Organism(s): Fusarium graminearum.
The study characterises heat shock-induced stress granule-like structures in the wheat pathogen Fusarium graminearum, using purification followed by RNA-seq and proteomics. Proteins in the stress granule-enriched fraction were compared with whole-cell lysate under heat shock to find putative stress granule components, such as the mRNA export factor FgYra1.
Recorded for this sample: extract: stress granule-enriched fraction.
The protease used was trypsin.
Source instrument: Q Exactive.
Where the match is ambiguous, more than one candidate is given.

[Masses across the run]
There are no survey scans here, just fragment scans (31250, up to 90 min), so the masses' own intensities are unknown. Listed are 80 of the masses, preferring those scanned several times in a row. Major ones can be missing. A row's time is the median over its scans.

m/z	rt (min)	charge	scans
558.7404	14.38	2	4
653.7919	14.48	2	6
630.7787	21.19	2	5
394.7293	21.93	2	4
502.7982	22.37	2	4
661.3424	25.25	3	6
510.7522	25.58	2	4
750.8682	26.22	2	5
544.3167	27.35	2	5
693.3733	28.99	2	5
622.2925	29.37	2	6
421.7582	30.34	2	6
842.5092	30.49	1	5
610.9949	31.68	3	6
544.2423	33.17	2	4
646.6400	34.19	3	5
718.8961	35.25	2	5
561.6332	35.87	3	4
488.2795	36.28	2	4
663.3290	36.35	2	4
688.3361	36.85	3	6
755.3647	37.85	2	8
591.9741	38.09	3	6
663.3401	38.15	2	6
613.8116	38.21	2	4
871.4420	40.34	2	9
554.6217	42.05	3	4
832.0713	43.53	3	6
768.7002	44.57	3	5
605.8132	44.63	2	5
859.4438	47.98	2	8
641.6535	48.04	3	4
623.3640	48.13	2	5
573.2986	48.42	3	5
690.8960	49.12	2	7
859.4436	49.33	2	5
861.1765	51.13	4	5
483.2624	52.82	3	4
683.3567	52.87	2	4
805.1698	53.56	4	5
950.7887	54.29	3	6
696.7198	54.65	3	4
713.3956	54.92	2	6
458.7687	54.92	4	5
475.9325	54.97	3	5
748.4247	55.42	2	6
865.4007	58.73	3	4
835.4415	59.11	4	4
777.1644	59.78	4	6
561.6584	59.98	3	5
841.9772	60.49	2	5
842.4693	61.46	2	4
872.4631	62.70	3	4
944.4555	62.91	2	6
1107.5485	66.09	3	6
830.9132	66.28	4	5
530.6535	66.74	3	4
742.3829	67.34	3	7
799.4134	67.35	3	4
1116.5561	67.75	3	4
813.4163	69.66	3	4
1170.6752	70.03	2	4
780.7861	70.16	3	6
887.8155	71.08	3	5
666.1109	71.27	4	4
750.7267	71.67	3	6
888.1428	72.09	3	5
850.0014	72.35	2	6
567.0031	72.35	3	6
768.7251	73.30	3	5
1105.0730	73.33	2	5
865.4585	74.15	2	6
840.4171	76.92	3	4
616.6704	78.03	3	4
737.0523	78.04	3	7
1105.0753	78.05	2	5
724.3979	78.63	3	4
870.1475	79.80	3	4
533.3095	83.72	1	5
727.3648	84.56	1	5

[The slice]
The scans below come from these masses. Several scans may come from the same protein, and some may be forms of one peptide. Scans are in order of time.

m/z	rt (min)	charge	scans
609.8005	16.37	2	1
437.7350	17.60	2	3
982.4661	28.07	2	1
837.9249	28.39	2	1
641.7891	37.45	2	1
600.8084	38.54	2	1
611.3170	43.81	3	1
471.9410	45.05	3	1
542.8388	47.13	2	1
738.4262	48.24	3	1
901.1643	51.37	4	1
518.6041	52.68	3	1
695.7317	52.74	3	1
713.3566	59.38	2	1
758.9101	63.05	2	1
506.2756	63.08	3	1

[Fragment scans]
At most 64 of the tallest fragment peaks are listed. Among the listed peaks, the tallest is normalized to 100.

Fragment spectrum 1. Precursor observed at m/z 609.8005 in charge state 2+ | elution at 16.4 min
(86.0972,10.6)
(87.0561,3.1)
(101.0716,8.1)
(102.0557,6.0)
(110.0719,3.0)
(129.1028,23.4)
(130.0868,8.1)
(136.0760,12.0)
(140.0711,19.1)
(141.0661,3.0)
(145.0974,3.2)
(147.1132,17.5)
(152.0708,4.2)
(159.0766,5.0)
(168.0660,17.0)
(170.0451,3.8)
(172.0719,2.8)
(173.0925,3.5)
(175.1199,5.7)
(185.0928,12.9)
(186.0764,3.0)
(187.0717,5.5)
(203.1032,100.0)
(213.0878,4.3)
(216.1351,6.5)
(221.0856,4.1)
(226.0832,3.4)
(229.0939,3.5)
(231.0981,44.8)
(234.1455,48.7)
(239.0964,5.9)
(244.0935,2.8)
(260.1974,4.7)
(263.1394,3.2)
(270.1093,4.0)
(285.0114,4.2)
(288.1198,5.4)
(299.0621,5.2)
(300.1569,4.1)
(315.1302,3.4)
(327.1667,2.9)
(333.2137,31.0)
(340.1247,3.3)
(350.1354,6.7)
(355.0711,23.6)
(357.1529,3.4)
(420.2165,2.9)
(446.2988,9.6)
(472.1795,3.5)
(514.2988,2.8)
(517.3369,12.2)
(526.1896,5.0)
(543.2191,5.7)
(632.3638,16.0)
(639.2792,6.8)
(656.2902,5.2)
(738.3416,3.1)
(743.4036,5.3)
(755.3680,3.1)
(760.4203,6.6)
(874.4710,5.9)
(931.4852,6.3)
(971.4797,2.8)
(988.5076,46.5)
Fragment assignments: y1 +K 147.1132 | y2 +S 234.1455 | y3 +V 333.2137 | y4 +I 446.2988 | y5 +A 517.3369 | y6 +D 632.3638 | y7 +Q 760.4203 | y8 +N 874.4710 | y9 +G 931.4852 | y10 +G 988.5076 | b2 +TE 231.0981 | b3 +G 288.1198 | y1-H2O 129.1028 | y1-NH3 130.0868 | y2-H2O 216.1351 | y10-NH3 971.4797 | b2-H2O 213.0878 | b3-H2O 270.1093 | a2 203.1032 | EG-CO internal 159.0766 | GN internal 172.0719 | EG internal 187.0717 | GGN internal 229.0939 | QD internal 244.0935 | DAI internal 300.1569 | QDA internal 315.1302 | GGNQ internal 357.1529 | immonium L/I 86.0972 | immonium N 87.0561 | immonium Q 101.0716 | immonium E 102.0557
Peptide matches: {"TEGGNQDAIVSK": 0.99}
Source protein: Probable endonuclease LCL3 (FUG_LOCUS55325, A0A2H3G8M2, Gibberella zeae)

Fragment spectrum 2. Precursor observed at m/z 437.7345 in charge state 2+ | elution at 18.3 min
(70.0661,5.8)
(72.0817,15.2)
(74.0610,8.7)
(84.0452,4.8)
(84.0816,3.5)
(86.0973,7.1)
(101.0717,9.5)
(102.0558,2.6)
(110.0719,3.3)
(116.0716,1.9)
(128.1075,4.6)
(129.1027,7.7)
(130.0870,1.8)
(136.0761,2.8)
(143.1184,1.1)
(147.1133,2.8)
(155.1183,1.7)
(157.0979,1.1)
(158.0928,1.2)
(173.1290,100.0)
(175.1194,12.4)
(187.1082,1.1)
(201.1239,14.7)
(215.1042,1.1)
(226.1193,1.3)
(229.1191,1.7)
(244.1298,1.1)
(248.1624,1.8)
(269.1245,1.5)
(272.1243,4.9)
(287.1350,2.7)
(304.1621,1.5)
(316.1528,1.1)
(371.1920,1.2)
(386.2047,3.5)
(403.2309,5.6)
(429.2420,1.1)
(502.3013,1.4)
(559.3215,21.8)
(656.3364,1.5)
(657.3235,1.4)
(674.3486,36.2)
Fragment assignments: y1 +R 175.1194 | y2 +E 304.1621 | y3 +V 403.2309 | y4 +V 502.3013 | y5 +G 559.3215 | y6 +D 674.3486 | b2 +TV 201.1239 | b3 +D 316.1528 | y1-NH3 158.0928 | y2-NH3 287.1350 | y3-NH3 386.2047 | y6-H2O 656.3364 | y6-NH3 657.3235 | a1 74.0610 | a2 173.1290 | GV-CO internal 129.1027 | GV internal 157.0979 | VD-CO internal 187.1082 | VD internal 215.1042 | VE internal 229.1191 | VDG internal 272.1243 | VDGV internal 371.1920 | immonium V 72.0817 | immonium E-H2O 84.0452 | immonium E 102.0558
Peptide matches: {"TVDGVVER": 0.99}
Source protein: Probable endonuclease LCL3 (FUG_LOCUS55325, A0A2H3G8M2, Gibberella zeae)

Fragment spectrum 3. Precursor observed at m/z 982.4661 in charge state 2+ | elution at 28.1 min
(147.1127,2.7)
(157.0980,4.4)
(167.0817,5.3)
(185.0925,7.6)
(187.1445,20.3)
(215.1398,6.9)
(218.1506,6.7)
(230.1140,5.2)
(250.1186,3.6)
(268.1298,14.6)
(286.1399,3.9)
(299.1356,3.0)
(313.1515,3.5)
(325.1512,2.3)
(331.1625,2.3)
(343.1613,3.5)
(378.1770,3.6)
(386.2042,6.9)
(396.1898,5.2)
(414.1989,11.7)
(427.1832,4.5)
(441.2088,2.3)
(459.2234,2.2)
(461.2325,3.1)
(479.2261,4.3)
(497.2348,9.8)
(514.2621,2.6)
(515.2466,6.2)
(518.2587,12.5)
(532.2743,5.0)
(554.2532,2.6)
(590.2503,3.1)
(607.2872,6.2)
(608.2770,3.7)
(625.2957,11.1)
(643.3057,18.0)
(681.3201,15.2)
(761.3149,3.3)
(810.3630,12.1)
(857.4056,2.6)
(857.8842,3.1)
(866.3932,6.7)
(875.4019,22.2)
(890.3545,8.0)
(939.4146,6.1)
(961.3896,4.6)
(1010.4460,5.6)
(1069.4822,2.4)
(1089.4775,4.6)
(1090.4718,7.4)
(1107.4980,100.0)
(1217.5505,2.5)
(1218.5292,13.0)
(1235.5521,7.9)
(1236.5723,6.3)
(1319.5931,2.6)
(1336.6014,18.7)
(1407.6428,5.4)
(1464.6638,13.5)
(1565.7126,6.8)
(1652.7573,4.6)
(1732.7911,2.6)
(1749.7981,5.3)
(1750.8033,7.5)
Fragment assignments: y1 +K 147.1127 | y2 +A 218.1506 | y4 +NE 461.2325 | y5 +G 518.2587 | y6 +Y 681.3201 | y7 +E 810.3630 | y8 +E 939.4146 | y9 +A 1010.4460 | y10 +P 1107.4980 | y10++ 554.2532 | y11 +Q 1235.5521 | y12 +T 1336.6014 | y13 +A 1407.6428 | y14 +G 1464.6638 | y15 +T 1565.7126 | y16 +S 1652.7573 | y17 +P 1749.7981 | y17++ 875.4019 | b2 +TL 215.1398 | y10-NH3 1090.4718 | y11-H2O 1217.5505 | y11-NH3 1218.5292 | y17-H2O++ 866.3932 | a2 187.1445 | PS-CO internal 157.0980 | PS-H2O internal 167.0817 | PS internal 185.0925 | TQ internal 230.1140 | PST-H2O internal 268.1298 | PST internal 286.1399 | TGAT internal 331.1625 | PSTG internal 343.1613 | PSTGA internal 414.1989 | PAEE internal 427.1832 | PSTGAT internal 515.2466 | PAEEY internal 590.2503 | y17 13C 1750.8033
Peptide matches: {"TLPSTGATQPAEEYGNEAK": 0.99}
Source protein: Probable endonuclease LCL3 (FUG_LOCUS55325, A0A2H3G8M2, Gibberella zeae)

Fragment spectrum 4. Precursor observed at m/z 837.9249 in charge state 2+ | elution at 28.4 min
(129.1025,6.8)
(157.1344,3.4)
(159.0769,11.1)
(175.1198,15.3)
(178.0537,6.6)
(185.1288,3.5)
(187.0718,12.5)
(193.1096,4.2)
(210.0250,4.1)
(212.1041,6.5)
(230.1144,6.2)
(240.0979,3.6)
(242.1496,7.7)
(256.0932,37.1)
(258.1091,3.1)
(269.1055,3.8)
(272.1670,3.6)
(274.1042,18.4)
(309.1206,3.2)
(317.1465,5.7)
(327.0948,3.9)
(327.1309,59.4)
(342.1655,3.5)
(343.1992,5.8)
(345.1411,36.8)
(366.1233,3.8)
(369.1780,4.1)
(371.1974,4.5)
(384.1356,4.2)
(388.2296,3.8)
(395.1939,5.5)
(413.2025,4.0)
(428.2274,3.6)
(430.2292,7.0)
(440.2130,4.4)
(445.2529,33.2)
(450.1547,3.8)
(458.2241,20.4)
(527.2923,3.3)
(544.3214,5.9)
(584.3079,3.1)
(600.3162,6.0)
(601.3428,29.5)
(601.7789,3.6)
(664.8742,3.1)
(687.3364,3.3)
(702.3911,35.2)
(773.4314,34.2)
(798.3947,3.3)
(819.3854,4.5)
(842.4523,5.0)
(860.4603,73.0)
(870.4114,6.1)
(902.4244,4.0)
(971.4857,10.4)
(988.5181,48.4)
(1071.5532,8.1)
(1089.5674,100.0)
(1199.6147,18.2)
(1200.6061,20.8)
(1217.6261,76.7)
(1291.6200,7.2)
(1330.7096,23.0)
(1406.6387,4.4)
Fragment assignments: y1 +R 175.1198 | y3 +NV 388.2296 | y4 +G 445.2529 | y5 +V 544.3214 | y6 +G 601.3428 | y7 +T 702.3911 | y8 +A 773.4314 | y9 +S 860.4603 | y10 +Q 988.5181 | y11 +T 1089.5674 | y12 +Q 1217.6261 | y13 +L 1330.7096 | b2 +DA 187.0718 | b3 +S 274.1042 | b4 +A 345.1411 | b5 +L 458.2241 | b7 +QT 687.3364 | b9 +QS 902.4244 | y4-NH3 428.2274 | y5-NH3 527.2923 | y9-H2O 842.4523 | y10-NH3 971.4857 | y11-H2O 1071.5532 | y12-H2O 1199.6147 | y12-NH3 1200.6061 | y12-H2O++ 600.3162 | b3-H2O 256.0932 | b4-H2O 327.1309 | b5-H2O 440.2130 | a2 159.0769 | a4 317.1465 | a5 430.2292 | AL-CO internal 157.1344 | AL internal 185.1288 | QT-H2O internal 212.1041 | QT internal 230.1144 | LQ internal 242.1496 | LQT internal 343.1992
Peptide matches: {"DASALQTQSATGVGNVR": 0.99}
Source protein: NADH:ubiquinone oxidoreductase-like 20kDa subunit domain-containing protein (FUG_LOCUS35012, A0A2H3G313, Gibberella zeae)

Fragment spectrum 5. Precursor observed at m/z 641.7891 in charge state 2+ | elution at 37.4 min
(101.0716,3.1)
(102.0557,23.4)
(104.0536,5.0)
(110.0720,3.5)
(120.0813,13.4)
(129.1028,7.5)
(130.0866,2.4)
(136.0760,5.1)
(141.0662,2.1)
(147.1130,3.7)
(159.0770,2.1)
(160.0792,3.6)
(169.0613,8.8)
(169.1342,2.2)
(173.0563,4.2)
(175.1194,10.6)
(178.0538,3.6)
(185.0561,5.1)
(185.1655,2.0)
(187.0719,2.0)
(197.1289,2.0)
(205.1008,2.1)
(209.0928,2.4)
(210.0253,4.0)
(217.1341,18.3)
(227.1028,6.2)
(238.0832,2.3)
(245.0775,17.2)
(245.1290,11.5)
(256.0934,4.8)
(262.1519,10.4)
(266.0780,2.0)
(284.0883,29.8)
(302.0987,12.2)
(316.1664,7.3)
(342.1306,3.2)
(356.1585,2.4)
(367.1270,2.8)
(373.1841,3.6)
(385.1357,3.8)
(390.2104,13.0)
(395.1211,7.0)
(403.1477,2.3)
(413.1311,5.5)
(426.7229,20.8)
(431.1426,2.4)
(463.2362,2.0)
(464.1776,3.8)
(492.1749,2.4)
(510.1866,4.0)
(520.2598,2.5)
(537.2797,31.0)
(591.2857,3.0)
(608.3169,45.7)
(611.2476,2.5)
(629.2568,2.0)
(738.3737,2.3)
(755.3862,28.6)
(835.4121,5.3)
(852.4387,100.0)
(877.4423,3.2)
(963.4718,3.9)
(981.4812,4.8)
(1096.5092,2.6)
Fragment assignments: y1 +R 175.1194 | y2 +S 262.1519 | y3 +Q 390.2104 | y4 +F 537.2797 | y5 +A 608.3169 | y6 +F 755.3862 | y7 +P 852.4387 | y7++ 426.7229 | y8 +E 981.4812 | y9 +D 1096.5092 | b2 +EG 187.0719 | b3 +D 302.0987 | b4 +E 431.1426 | y3-NH3 373.1841 | y5-NH3 591.2857 | y7-NH3 835.4121 | y8-H2O 963.4718 | b2-H2O 169.0613 | b3-H2O 284.0883 | b4-H2O 413.1311 | b5-H2O 510.1866 | a1 102.0557 | a2 159.0770 | a4 403.1477 | GD internal 173.0563 | EP-H2O internal 209.0928 | PF-CO internal 217.1341 | EP internal 227.1028 | DE internal 245.0775 | PF internal 245.1290 | PFA internal 316.1664 | DEP internal 342.1306 | PFAF internal 463.2362 | immonium Q 101.0716 | immonium F 120.0813
Peptide matches: {"EGDEPFAFQSR": 0.99}
Source protein: Probable endonuclease LCL3 (FUG_LOCUS55325, A0A2H3G8M2, Gibberella zeae)

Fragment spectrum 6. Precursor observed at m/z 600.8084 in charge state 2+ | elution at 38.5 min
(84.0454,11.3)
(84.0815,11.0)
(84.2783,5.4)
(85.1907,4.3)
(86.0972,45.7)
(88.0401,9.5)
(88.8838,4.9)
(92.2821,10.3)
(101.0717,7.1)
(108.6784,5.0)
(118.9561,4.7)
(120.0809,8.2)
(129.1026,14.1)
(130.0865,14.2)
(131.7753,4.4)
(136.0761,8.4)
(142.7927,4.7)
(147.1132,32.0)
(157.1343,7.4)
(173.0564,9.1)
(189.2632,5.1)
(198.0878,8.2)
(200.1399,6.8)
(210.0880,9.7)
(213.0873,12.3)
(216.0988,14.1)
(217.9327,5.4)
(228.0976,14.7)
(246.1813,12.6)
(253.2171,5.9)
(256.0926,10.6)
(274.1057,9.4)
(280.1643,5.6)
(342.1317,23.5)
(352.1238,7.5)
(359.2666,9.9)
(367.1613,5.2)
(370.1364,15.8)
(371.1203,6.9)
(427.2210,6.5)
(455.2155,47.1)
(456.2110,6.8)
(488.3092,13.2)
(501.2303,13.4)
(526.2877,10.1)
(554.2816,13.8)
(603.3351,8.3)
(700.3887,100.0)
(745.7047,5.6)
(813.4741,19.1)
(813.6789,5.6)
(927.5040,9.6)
Fragment assignments: y1 +K 147.1132 | y2 +V 246.1813 | y3 +L 359.2666 | y4 +E 488.3092 | y5 +D 603.3351 | y6 +P 700.3887 | y7 +L 813.4741 | b2 +DG 173.0564 | b3 +T 274.1057 | b5 +NL 501.2303 | y1-H2O 129.1026 | y1-NH3 130.0865 | b3-H2O 256.0926 | b4-H2O 370.1364 | b4-NH3 371.1203 | a1 88.0401 | TN-H2O internal 198.0878 | PD internal 213.0873 | TN internal 216.0988 | PDE internal 342.1317 | LPDE internal 455.2155 | PDELV internal 554.2816 | immonium E-H2O 84.0454 | immonium K-NH3 84.0815 | immonium L/I 86.0972
Peptide matches: {"DGTNLPDELVK": 0.99}
Source protein: Probable endonuclease LCL3 (FUG_LOCUS55325, A0A2H3G8M2, Gibberella zeae)

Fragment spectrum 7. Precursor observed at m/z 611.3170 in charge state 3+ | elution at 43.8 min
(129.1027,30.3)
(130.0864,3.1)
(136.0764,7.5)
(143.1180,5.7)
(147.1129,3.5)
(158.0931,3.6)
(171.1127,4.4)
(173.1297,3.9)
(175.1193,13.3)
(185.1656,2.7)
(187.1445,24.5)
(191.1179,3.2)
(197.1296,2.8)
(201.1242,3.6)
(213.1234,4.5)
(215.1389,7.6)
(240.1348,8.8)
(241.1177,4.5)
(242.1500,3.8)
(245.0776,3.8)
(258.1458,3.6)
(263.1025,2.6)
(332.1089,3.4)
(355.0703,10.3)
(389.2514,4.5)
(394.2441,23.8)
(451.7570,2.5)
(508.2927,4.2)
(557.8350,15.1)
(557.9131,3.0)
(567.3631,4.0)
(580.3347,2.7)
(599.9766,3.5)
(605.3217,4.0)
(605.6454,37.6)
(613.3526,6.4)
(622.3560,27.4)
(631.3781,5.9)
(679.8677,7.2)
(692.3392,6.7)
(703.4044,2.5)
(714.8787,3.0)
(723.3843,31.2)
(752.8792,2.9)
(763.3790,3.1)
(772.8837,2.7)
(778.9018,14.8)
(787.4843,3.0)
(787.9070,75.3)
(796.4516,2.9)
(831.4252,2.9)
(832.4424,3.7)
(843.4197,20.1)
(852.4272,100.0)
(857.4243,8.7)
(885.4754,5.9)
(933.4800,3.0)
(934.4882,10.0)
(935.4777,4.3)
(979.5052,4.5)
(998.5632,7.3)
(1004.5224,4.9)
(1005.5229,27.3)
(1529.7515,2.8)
Fragment assignments: y1 +R 175.1193 | y3 +TL 389.2514 | y5 +LE 631.3781 | y6 +R 787.4843 | y6++ 394.2441 | y7++ +D 451.7570 | y9++ +VL 557.8350 | y10++ +E 622.3560 | y11++ +D 679.8677 | y12++ +S 723.3843 | y13++ +E 787.9070 | y14++ +E 852.4272 | b2 +KE 258.1458 | b13++ 772.8837 | y1-NH3 158.0931 | y7-NH3 885.4754 | y8-NH3 998.5632 | y10-H2O++ 613.3526 | y12-NH3++ 714.8787 | y13-H2O++ 778.9018 | y14-H2O++ 843.4197 | b2-H2O 240.1348 | b2-NH3 241.1177 | parent-H2O+++ 605.3217 | parent-NH3+++ 605.6454 | TL-CO internal 187.1445 | TL-H2O internal 197.1296 | TL internal 215.1389 | DE internal 245.0776 | ESD internal 332.1089
Peptide matches: {"KEESDEVLDRLETLR": 0.99}
Source protein: Probable endonuclease LCL3 (FUG_LOCUS55325, A0A2H3G8M2, Gibberella zeae)

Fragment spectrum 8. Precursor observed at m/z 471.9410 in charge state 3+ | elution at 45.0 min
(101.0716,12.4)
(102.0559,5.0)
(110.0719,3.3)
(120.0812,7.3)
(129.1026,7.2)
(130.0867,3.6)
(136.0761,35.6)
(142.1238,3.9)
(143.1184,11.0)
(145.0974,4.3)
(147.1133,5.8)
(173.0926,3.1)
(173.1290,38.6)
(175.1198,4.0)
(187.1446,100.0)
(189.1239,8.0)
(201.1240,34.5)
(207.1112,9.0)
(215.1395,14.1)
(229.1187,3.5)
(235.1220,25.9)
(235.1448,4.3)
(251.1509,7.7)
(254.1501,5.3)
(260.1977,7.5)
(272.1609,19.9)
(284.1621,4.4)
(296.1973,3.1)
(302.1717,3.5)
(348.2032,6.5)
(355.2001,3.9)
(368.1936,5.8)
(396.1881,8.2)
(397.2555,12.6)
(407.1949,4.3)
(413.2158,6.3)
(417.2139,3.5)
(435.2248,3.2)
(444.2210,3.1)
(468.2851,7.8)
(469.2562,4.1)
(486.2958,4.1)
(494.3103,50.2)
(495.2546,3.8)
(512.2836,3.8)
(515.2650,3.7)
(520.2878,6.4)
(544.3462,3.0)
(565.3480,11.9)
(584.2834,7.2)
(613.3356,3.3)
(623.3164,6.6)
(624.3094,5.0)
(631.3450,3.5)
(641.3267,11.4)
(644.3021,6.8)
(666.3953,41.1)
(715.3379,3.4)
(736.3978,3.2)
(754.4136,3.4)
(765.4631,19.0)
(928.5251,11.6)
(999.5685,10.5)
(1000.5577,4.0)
Fragment assignments: y1 +K 147.1133 | y2 +L 260.1977 | y3 +H 397.2555 | y4 +P 494.3103 | y5 +A 565.3480 | y6 +T 666.3953 | y7 +V 765.4631 | y8 +Y 928.5251 | y9 +A 999.5685 | b2 +TL 215.1395 | b3 +S 302.1717 | b5 +LA 486.2958 | y1-H2O 129.1026 | y1-NH3 130.0867 | b3-H2O 284.1621 | b5-H2O 468.2851 | b6-H2O 631.3450 | a2 187.1446 | TA-CO internal 145.0974 | TA internal 173.0926 | LS-CO internal 173.1290 | LS internal 201.1240 | PH internal 235.1220 | HL internal 251.1509 | SLA-H2O internal 254.1501 | SLA internal 272.1609 | PHL internal 348.2032 | SLAY internal 435.2248 | immonium H 110.0719 | immonium Y 136.0761
Peptide matches: {"TLSLAYVTAPHLK": 0.99}
Source protein: Probable endonuclease LCL3 (FUG_LOCUS55325, A0A2H3G8M2, Gibberella zeae)

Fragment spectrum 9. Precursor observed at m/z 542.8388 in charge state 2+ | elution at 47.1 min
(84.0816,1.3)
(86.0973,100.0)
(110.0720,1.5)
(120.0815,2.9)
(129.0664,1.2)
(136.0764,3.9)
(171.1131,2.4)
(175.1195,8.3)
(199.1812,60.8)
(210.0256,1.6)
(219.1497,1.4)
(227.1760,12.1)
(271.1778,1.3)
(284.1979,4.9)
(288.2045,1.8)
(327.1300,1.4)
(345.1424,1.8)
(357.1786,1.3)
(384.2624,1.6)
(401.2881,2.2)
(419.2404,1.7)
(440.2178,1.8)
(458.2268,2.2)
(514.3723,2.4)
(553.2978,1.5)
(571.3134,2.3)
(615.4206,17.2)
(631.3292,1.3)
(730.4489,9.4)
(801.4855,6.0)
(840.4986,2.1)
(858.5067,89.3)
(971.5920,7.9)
Fragment assignments: y1 +R 175.1195 | y2 +I 288.2045 | y3 +L 401.2881 | y4 +I 514.3723 | y5 +T 615.4206 | y6 +D 730.4489 | y7 +A 801.4855 | y8 +G 858.5067 | y9 +I 971.5920 | b2 +II 227.1760 | b3 +G 284.1979 | b6 +ADT 571.3134 | y2-NH3 271.1778 | y3-NH3 384.2624 | y8-H2O 840.4986 | b6-H2O 553.2978 | a2 199.1812 | GA internal 129.0664 | IG internal 171.1131 | GADT internal 345.1424 | IGAD internal 357.1786 | immonium L/I 86.0973
Peptide matches: {"IIGADTILIR": 0.99}
Source protein: Probable endonuclease LCL3 (FUG_LOCUS55325, A0A2H3G8M2, Gibberella zeae)

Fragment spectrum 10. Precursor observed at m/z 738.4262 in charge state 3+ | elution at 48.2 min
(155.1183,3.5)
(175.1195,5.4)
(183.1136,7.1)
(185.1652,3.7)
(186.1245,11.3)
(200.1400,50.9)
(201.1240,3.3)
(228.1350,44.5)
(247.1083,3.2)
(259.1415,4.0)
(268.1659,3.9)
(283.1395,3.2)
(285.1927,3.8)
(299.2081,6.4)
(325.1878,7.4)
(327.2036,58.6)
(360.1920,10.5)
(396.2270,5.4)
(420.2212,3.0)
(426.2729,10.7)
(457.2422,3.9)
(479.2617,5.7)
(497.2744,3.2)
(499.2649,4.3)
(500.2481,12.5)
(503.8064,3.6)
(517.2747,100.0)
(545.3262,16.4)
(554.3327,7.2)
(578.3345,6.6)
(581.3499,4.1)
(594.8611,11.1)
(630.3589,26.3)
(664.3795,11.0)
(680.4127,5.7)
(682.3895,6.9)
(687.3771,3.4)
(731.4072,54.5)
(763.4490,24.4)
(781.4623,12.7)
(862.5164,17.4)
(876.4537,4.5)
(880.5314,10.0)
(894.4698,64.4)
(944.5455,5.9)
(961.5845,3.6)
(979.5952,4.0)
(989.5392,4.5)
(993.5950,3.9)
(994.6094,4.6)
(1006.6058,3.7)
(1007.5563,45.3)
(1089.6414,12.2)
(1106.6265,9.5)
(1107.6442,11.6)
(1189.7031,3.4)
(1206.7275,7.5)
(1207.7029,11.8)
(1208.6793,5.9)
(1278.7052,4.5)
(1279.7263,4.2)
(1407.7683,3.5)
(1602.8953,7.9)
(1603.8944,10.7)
Fragment assignments: y1 +R 175.1195 | y4 +TSG 420.2212 | y5 +P 517.2747 | y5++ 259.1415 | y6 +I 630.3589 | y7 +T 731.4072 | y8 +Y 894.4698 | y9 +L 1007.5563 | y10 +V 1106.6265 | y12 +AT 1278.7052 | y15 +PVQ 1602.8953 | b2 +NL 228.1350 | b3 +V 327.2036 | b4 +V 426.2729 | b10 1006.6058 | b10++ 503.8064 | b11++ +T 554.3327 | b12 +V 1206.7275 | y5-H2O 499.2649 | y5-NH3 500.2481 | y8-H2O 876.4537 | y9-H2O 989.5392 | b11-H2O 1089.6414 | b11-H2O++ 545.3262 | b12-NH3 1189.7031 | b12-H2O++ 594.8611 | a2 200.1400 | a3 299.2081 | TV-H2O internal 183.1136 | GK internal 186.1245 | TV internal 201.1240 | VGK internal 285.1927 | PVQ internal 325.1878 | PVQA internal 396.2270 | PVQAT internal 497.2744 | y15 13C 1603.8944
Peptide matches: {"NLVVGKPVQATVLYTIPTSGR": 0.99}
Source protein: Probable endonuclease LCL3 (FUG_LOCUS55325, A0A2H3G8M2, Gibberella zeae)

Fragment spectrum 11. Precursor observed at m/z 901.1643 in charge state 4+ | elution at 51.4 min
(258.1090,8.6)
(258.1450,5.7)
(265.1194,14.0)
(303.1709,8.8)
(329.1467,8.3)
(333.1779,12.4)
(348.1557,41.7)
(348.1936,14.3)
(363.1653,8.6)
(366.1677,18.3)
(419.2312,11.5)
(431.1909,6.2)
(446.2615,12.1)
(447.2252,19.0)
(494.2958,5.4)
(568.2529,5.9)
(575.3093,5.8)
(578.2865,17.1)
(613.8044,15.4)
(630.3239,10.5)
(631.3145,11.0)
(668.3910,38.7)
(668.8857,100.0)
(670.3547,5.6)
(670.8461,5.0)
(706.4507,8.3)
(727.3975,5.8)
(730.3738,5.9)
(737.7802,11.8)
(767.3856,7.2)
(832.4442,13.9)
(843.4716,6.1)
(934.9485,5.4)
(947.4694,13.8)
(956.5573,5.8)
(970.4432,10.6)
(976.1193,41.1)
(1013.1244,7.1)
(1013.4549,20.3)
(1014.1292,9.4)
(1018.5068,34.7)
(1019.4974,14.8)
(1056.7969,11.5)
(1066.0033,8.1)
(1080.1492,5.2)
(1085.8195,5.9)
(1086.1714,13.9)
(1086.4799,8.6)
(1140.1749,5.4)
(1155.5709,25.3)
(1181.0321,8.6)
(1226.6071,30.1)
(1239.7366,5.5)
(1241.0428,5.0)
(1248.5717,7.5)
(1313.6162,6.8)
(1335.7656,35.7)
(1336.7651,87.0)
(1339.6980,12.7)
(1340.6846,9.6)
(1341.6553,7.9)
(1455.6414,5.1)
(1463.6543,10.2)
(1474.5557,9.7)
Fragment assignments: y3 +GEK 333.1779 | y4 +L 446.2615 | y5 +E 575.3093 | y8 +SLG 832.4442 | y9 +D 947.4694 | y10 +A 1018.5068 | y11 +H 1155.5709 | y11++ 578.2865 | y12 +A 1226.6071 | y12++ 613.8044 | y13 +I 1339.6980 | y13++ 670.3547 | y18++ 934.9485 | y23++ 1248.5717 | y27++ 1463.6543 | y27+++ 976.1193 | b3 +IAY 348.1936 | b4 +A 419.2312 | y2-H2O 258.1450 | y7-H2O 727.3975 | b13-NH3 1455.6414 | AQE internal 329.1467 | YAQ internal 363.1653 | EPGF internal 431.1909 | PGFEH internal 568.2529
Peptide matches: {"IAYAQEPGFEHNDNFGDEDIIAHADSLGELGEK": 0.90}
Source protein: Uncharacterized protein (FUG_LOCUS244917, A0A679NCT0, Gibberella zeae)

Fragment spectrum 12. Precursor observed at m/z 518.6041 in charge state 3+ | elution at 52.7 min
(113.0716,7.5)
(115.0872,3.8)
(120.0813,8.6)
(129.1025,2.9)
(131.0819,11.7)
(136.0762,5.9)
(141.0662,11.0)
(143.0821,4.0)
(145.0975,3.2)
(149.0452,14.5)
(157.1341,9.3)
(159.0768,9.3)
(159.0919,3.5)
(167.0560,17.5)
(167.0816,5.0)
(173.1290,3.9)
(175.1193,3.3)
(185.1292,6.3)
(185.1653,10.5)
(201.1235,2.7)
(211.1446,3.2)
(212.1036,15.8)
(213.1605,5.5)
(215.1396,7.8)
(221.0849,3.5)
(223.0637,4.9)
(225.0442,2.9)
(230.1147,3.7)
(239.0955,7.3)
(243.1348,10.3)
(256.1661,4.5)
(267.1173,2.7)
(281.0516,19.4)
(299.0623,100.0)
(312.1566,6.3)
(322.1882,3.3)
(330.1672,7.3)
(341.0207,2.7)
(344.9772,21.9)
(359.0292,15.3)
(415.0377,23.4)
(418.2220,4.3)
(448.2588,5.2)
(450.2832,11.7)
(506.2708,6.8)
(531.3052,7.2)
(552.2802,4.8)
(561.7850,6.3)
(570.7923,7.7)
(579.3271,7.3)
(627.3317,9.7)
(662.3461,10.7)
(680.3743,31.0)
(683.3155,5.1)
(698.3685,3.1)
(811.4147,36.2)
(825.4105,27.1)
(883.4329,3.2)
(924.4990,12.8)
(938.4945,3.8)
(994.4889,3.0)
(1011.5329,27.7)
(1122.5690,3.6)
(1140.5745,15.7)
Fragment assignments: y3 +FRK 450.2832 | y4 +E 579.3271 | y5 +T 680.3743 | y6 +M 811.4147 | y7 +L 924.4990 | y8 +S 1011.5329 | y8++ 506.2708 | y9 +E 1140.5745 | y9++ 570.7923 | y10++ +L 627.3317 | y12++ +AA 698.3685 | b2 +GT 159.0768 | b3 +A 230.1147 | y1-H2O 129.1025 | y9-H2O 1122.5690 | y9-H2O++ 561.7850 | b2-H2O 141.0662 | b3-H2O 212.1036 | a2 131.0819 | AAL internal 256.1661 | LES-H2O internal 312.1566 | LES internal 330.1672 | immonium F 120.0813
Peptide matches: {"GTAALESLMTEFRK": 0.99}
Source protein: Probable endonuclease LCL3 (FUG_LOCUS55325, A0A2H3G8M2, Gibberella zeae)
Probable co-eluting peptide: VLYMIGWR (2+), giving y1 175.1193 | b2 213.1605 | y3 418.2220 | y4 531.3052 | y5 662.3461 | y6 825.4105 | y7 938.4945

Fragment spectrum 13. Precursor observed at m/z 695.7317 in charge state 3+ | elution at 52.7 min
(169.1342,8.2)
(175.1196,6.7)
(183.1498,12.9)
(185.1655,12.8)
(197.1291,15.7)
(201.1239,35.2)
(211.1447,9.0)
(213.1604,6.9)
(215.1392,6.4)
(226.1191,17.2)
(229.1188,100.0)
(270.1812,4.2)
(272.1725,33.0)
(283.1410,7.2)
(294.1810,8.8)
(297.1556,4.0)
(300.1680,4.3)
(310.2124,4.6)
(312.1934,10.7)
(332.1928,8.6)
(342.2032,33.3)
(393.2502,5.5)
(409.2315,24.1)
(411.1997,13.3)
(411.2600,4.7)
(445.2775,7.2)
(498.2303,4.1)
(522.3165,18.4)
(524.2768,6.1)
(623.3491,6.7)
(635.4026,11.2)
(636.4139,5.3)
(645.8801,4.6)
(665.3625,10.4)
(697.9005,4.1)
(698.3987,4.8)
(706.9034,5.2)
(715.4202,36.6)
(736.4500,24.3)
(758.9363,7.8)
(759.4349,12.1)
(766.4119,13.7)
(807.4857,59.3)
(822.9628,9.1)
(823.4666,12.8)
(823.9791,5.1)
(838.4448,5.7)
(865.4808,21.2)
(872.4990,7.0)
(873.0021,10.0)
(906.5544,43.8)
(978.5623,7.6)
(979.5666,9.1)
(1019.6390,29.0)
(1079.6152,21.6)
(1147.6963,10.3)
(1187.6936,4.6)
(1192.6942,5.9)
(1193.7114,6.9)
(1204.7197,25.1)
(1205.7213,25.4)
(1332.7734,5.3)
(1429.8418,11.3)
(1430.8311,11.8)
Fragment assignments: y1 +R 175.1196 | y2 +P 272.1725 | y3 +H 409.2315 | y4 +I 522.3165 | y5 +I 635.4026 | y6 +T 736.4500 | y7 +A 807.4857 | y8 +V 906.5544 | y9 +L 1019.6390 | y10 +Q 1147.6963 | y11 +G 1204.7197 | y12 +Q 1332.7734 | y13 +P 1429.8418 | y13++ 715.4202 | y14++ +S 758.9363 | y16++ +GA 822.9628 | y17++ +V 872.4990 | b2 +VE 229.1188 | b3 +I 342.2032 | y11-NH3 1187.6936 | y13-NH3++ 706.9034 | a2 201.1239 | IV-CO internal 185.1655 | IV internal 213.1604 | TI internal 215.1392 | PQ internal 226.1191 | IVG internal 270.1812 | PQG internal 283.1410 | PQGQ internal 411.1997 | PQGQLV internal 623.3491 | y14++ 13C 759.4349 | y16++ 13C 823.4666 | y17++ 13C 873.0021 | y11 13C 1205.7213
Peptide matches: {"VEIVGASPQGQLVATIIHPR": 0.99}
Source protein: Probable endonuclease LCL3 (FUG_LOCUS55325, A0A2H3G8M2, Gibberella zeae)
Probable co-eluting peptide: VPITIVTGYLGAGK (2+), giving b2 197.1291 | b3 310.2124 | y4 332.1928 | b4 411.2600 | y5 445.2775 | y7 665.3625 | y8 766.4119 | y9 865.4808 | y10 978.5623 | y11 1079.6152 | y12 1192.6942

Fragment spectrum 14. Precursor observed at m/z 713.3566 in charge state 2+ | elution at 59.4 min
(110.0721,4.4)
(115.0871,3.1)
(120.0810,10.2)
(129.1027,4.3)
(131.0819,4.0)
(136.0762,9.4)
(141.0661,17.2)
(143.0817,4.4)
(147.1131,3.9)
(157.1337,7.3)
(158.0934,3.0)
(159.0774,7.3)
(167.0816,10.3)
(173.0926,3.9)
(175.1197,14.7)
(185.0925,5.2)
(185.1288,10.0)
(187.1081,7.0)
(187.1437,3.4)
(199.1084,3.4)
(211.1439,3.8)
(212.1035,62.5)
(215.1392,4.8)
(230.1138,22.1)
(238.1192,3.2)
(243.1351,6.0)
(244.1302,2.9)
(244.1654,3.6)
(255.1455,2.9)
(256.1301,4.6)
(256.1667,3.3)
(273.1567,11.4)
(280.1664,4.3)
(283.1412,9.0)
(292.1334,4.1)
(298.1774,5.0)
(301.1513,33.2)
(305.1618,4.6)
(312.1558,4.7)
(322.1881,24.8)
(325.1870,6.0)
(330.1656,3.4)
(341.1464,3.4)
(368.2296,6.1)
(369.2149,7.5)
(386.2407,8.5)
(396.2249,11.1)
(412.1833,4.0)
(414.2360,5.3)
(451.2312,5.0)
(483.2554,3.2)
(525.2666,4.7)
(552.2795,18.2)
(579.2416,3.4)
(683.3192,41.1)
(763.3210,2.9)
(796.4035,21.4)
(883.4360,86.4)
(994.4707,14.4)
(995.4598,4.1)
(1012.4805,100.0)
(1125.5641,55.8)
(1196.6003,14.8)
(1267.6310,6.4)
Relative to scan 12, this peptide measures about 128.09 Da lighter. Recurring here: that scan's b2 and b3. Shifted by that mass: that scan's y3 to 322.1881 (y2 here), y4 to 451.2312 (y3 here), y5 to 552.2795 (y4 here), y6 to 683.3192 (y5 here), y7 to 796.4035 (y6 here).
Fragment assignments: y1 +R 175.1197 | y2 +F 322.1881 | y3 +E 451.2312 | y4 +T 552.2795 | y5 +M 683.3192 | y6 +L 796.4035 | y7 +S 883.4360 | y8 +E 1012.4805 | y9 +L 1125.5641 | y10 +A 1196.6003 | y11 +A 1267.6310 | b2 +GT 159.0774 | b3 +A 230.1138 | b4 +A 301.1513 | b5 +L 414.2360 | y1-NH3 158.0934 | y2-NH3 305.1618 | y8-H2O 994.4707 | y8-NH3 995.4598 | b2-H2O 141.0661 | b3-H2O 212.1035 | b4-H2O 283.1412 | b5-H2O 396.2249 | b6-H2O 525.2666 | a2 131.0819 | a4 273.1567 | a5 386.2407 | AA-CO internal 115.0871 | AA internal 143.0817 | AL-CO internal 157.1337 | TA internal 173.0926 | AL internal 185.1288 | LE-CO internal 215.1392 | LE internal 243.1351 | TAA internal 244.1302 | AAL internal 256.1667 | LES-H2O internal 312.1558 | LES internal 330.1656 | immonium F 120.0810
Peptide matches: {"GTAALESLMTEFR": 0.99}
Source protein: Probable endonuclease LCL3 (FUG_LOCUS55325, A0A2H3G8M2, Gibberella zeae)

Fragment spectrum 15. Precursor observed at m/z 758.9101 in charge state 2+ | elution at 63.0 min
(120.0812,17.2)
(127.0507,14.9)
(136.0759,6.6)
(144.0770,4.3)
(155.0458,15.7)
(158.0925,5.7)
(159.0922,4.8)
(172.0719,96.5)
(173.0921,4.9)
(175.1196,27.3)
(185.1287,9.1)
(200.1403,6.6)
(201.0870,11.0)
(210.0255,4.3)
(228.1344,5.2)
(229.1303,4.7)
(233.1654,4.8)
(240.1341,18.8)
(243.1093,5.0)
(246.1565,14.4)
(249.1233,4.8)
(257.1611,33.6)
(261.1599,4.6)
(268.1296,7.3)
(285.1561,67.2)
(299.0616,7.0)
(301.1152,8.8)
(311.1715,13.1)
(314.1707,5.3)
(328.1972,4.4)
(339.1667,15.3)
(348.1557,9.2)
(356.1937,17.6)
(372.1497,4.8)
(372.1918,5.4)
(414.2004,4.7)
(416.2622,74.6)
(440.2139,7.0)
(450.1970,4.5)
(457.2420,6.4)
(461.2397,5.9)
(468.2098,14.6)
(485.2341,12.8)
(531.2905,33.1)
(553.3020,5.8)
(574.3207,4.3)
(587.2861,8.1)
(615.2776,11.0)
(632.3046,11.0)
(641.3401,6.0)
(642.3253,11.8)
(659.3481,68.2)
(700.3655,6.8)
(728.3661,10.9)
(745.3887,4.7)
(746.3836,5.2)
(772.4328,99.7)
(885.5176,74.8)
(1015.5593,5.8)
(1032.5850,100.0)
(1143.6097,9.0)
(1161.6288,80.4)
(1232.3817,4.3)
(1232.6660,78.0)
Fragment assignments: y1 +R 175.1196 | y2 +A 246.1565 | y4 +GL 416.2622 | y5 +D 531.2905 | y6 +Q 659.3481 | y7 +L 772.4328 | y8 +L 885.5176 | y9 +F 1032.5850 | y10 +E 1161.6288 | y11 +A 1232.6660 | b2 +GN 172.0719 | b3 +I 285.1561 | b4 +A 356.1937 | b5 +E 485.2341 | b6 +F 632.3046 | b7 +L 745.3887 | y1-NH3 158.0925 | y2-NH3 229.1303 | y6-H2O 641.3401 | y6-NH3 642.3253 | y9-NH3 1015.5593 | y10-H2O 1143.6097 | b2-NH3 155.0458 | b3-NH3 268.1296 | b4-NH3 339.1667 | b5-NH3 468.2098 | b6-NH3 615.2776 | b7-NH3 728.3661 | a2 144.0770 | a3 257.1611 | a4 328.1972 | a5 457.2420 | AE-CO internal 173.0921 | IA internal 185.1287 | NI-CO internal 200.1403 | AE internal 201.0870 | NI internal 228.1344 | FL-CO internal 233.1654 | FL internal 261.1599 | QDG internal 301.1152 | IAE internal 314.1707 | AEF internal 348.1557 | LQDG internal 414.2004 | IAEF internal 461.2397 | immonium F 120.0812
Peptide matches: {"GNIAEFLLQDGLAR": 0.99}
Source protein: Probable endonuclease LCL3 (FUG_LOCUS55325, A0A2H3G8M2, Gibberella zeae)

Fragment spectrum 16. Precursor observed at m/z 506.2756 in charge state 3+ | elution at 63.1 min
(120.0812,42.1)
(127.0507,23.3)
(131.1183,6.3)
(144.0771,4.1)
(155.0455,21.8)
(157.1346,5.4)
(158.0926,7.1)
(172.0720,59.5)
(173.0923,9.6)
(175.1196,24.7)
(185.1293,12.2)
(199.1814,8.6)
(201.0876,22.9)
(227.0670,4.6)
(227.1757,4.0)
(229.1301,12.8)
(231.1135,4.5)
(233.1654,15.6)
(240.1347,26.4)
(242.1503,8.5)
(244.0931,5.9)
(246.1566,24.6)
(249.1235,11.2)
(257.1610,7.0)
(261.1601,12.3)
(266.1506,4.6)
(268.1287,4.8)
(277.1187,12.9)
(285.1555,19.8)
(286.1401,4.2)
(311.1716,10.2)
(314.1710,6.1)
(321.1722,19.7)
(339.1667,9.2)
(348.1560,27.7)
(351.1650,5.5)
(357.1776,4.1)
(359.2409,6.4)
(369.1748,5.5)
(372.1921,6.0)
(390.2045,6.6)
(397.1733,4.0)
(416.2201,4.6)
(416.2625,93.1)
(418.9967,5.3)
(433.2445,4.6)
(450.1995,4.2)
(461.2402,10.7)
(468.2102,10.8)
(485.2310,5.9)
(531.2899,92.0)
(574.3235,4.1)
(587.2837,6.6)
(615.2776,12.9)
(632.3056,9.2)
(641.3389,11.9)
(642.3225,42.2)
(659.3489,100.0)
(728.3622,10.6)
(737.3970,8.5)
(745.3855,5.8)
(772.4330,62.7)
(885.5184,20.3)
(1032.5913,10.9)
Same neutral mass as scan 15, in a different charge state and at about the same time. Shared peaks include that scan's y1, y2, y4, y5, y6, y7, y8 and y9.
Fragment assignments: y1 +R 175.1196 | y2 +A 246.1566 | y3 +L 359.2409 | y4 +G 416.2625 | y5 +D 531.2899 | y5++ 266.1506 | y6 +Q 659.3489 | y7 +L 772.4330 | y8 +L 885.5184 | y9 +F 1032.5913 | b2 +GN 172.0720 | b3 +I 285.1555 | b6 +AEF 632.3056 | b7 +L 745.3855 | y1-NH3 158.0926 | y2-NH3 229.1301 | y6-H2O 641.3389 | y6-NH3 642.3225 | y6-H2O++ 321.1722 | b2-NH3 155.0455 | b3-NH3 268.1287 | b4-NH3 339.1667 | b5-NH3 468.2102 | b6-NH3 615.2776 | b7-NH3 728.3622 | a2 144.0771 | a3 257.1610 | IA-CO internal 157.1346 | AE-CO internal 173.0923 | IA internal 185.1293 | LL-CO internal 199.1814 | AE internal 201.0876 | LL internal 227.1757 | FL-CO internal 233.1654 | LQ internal 242.1503 | QD internal 244.0931 | EF-CO internal 249.1235 | FL internal 261.1601 | EF internal 277.1187 | DGL internal 286.1401 | IAE internal 314.1710 | AEF internal 348.1560 | LQD internal 357.1776 | EFL-H2O internal 372.1921 | EFL internal 390.2045 | IAEF internal 461.2402 | immonium F 120.0812
Peptide matches: {"GNIAEFLLQDGLAR": 0.99}
Source protein: Probable endonuclease LCL3 (FUG_LOCUS55325, A0A2H3G8M2, Gibberella zeae)

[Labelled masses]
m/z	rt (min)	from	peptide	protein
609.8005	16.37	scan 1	TEGGNQDAIVSK	Probable endonuclease LCL3 (A0A2H3G8M2)
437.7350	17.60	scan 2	TVDGVVER	Probable endonuclease LCL3 (A0A2H3G8M2)
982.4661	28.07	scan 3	TLPSTGATQPAEEYGNEAK	Probable endonuclease LCL3 (A0A2H3G8M2)
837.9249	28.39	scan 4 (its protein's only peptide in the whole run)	DASALQTQSATGVGNVR	NADH:ubiquinone oxidoreductase-like 20kDa subunit domain-containing protein (A0A2H3G313) (rests on one peptide)
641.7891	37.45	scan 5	EGDEPFAFQSR	Probable endonuclease LCL3 (A0A2H3G8M2)
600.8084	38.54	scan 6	DGTNLPDELVK	Probable endonuclease LCL3 (A0A2H3G8M2)
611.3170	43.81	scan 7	KEESDEVLDRLETLR	Probable endonuclease LCL3 (A0A2H3G8M2)
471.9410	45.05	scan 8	TLSLAYVTAPHLK	Probable endonuclease LCL3 (A0A2H3G8M2)
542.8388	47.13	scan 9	IIGADTILIR	Probable endonuclease LCL3 (A0A2H3G8M2)
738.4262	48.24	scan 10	NLVVGKPVQATVLYTIPTSGR	Probable endonuclease LCL3 (A0A2H3G8M2)
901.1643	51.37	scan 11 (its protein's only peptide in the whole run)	IAYAQEPGFEHNDNFGDEDIIAHADSLGELGEK	Uncharacterized protein (A0A679NCT0) (rests on one peptide)
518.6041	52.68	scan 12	GTAALESLMTEFRK	Probable endonuclease LCL3 (A0A2H3G8M2)
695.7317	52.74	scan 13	VEIVGASPQGQLVATIIHPR	Probable endonuclease LCL3 (A0A2H3G8M2)
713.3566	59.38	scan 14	GTAALESLMTEFR	Probable endonuclease LCL3 (A0A2H3G8M2)
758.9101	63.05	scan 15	GNIAEFLLQDGLAR	Probable endonuclease LCL3 (A0A2H3G8M2)
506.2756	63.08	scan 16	GNIAEFLLQDGLAR	Probable endonuclease LCL3 (A0A2H3G8M2)

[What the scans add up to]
- Scans 1, 2, 3, 5, 6, 7, 8, 9, 10, 12, 13, 14, 15 and 16: 13 peptides of Probable endonuclease LCL3 (FUG_LOCUS55325, A0A2H3G8M2, Gibberella zeae). These scans cover residues 31-43, 45-55, 60-80, 89-99, 112-126, 166-173, 209-227, 241-274, 312-333 and 669-682 of its 885 residues.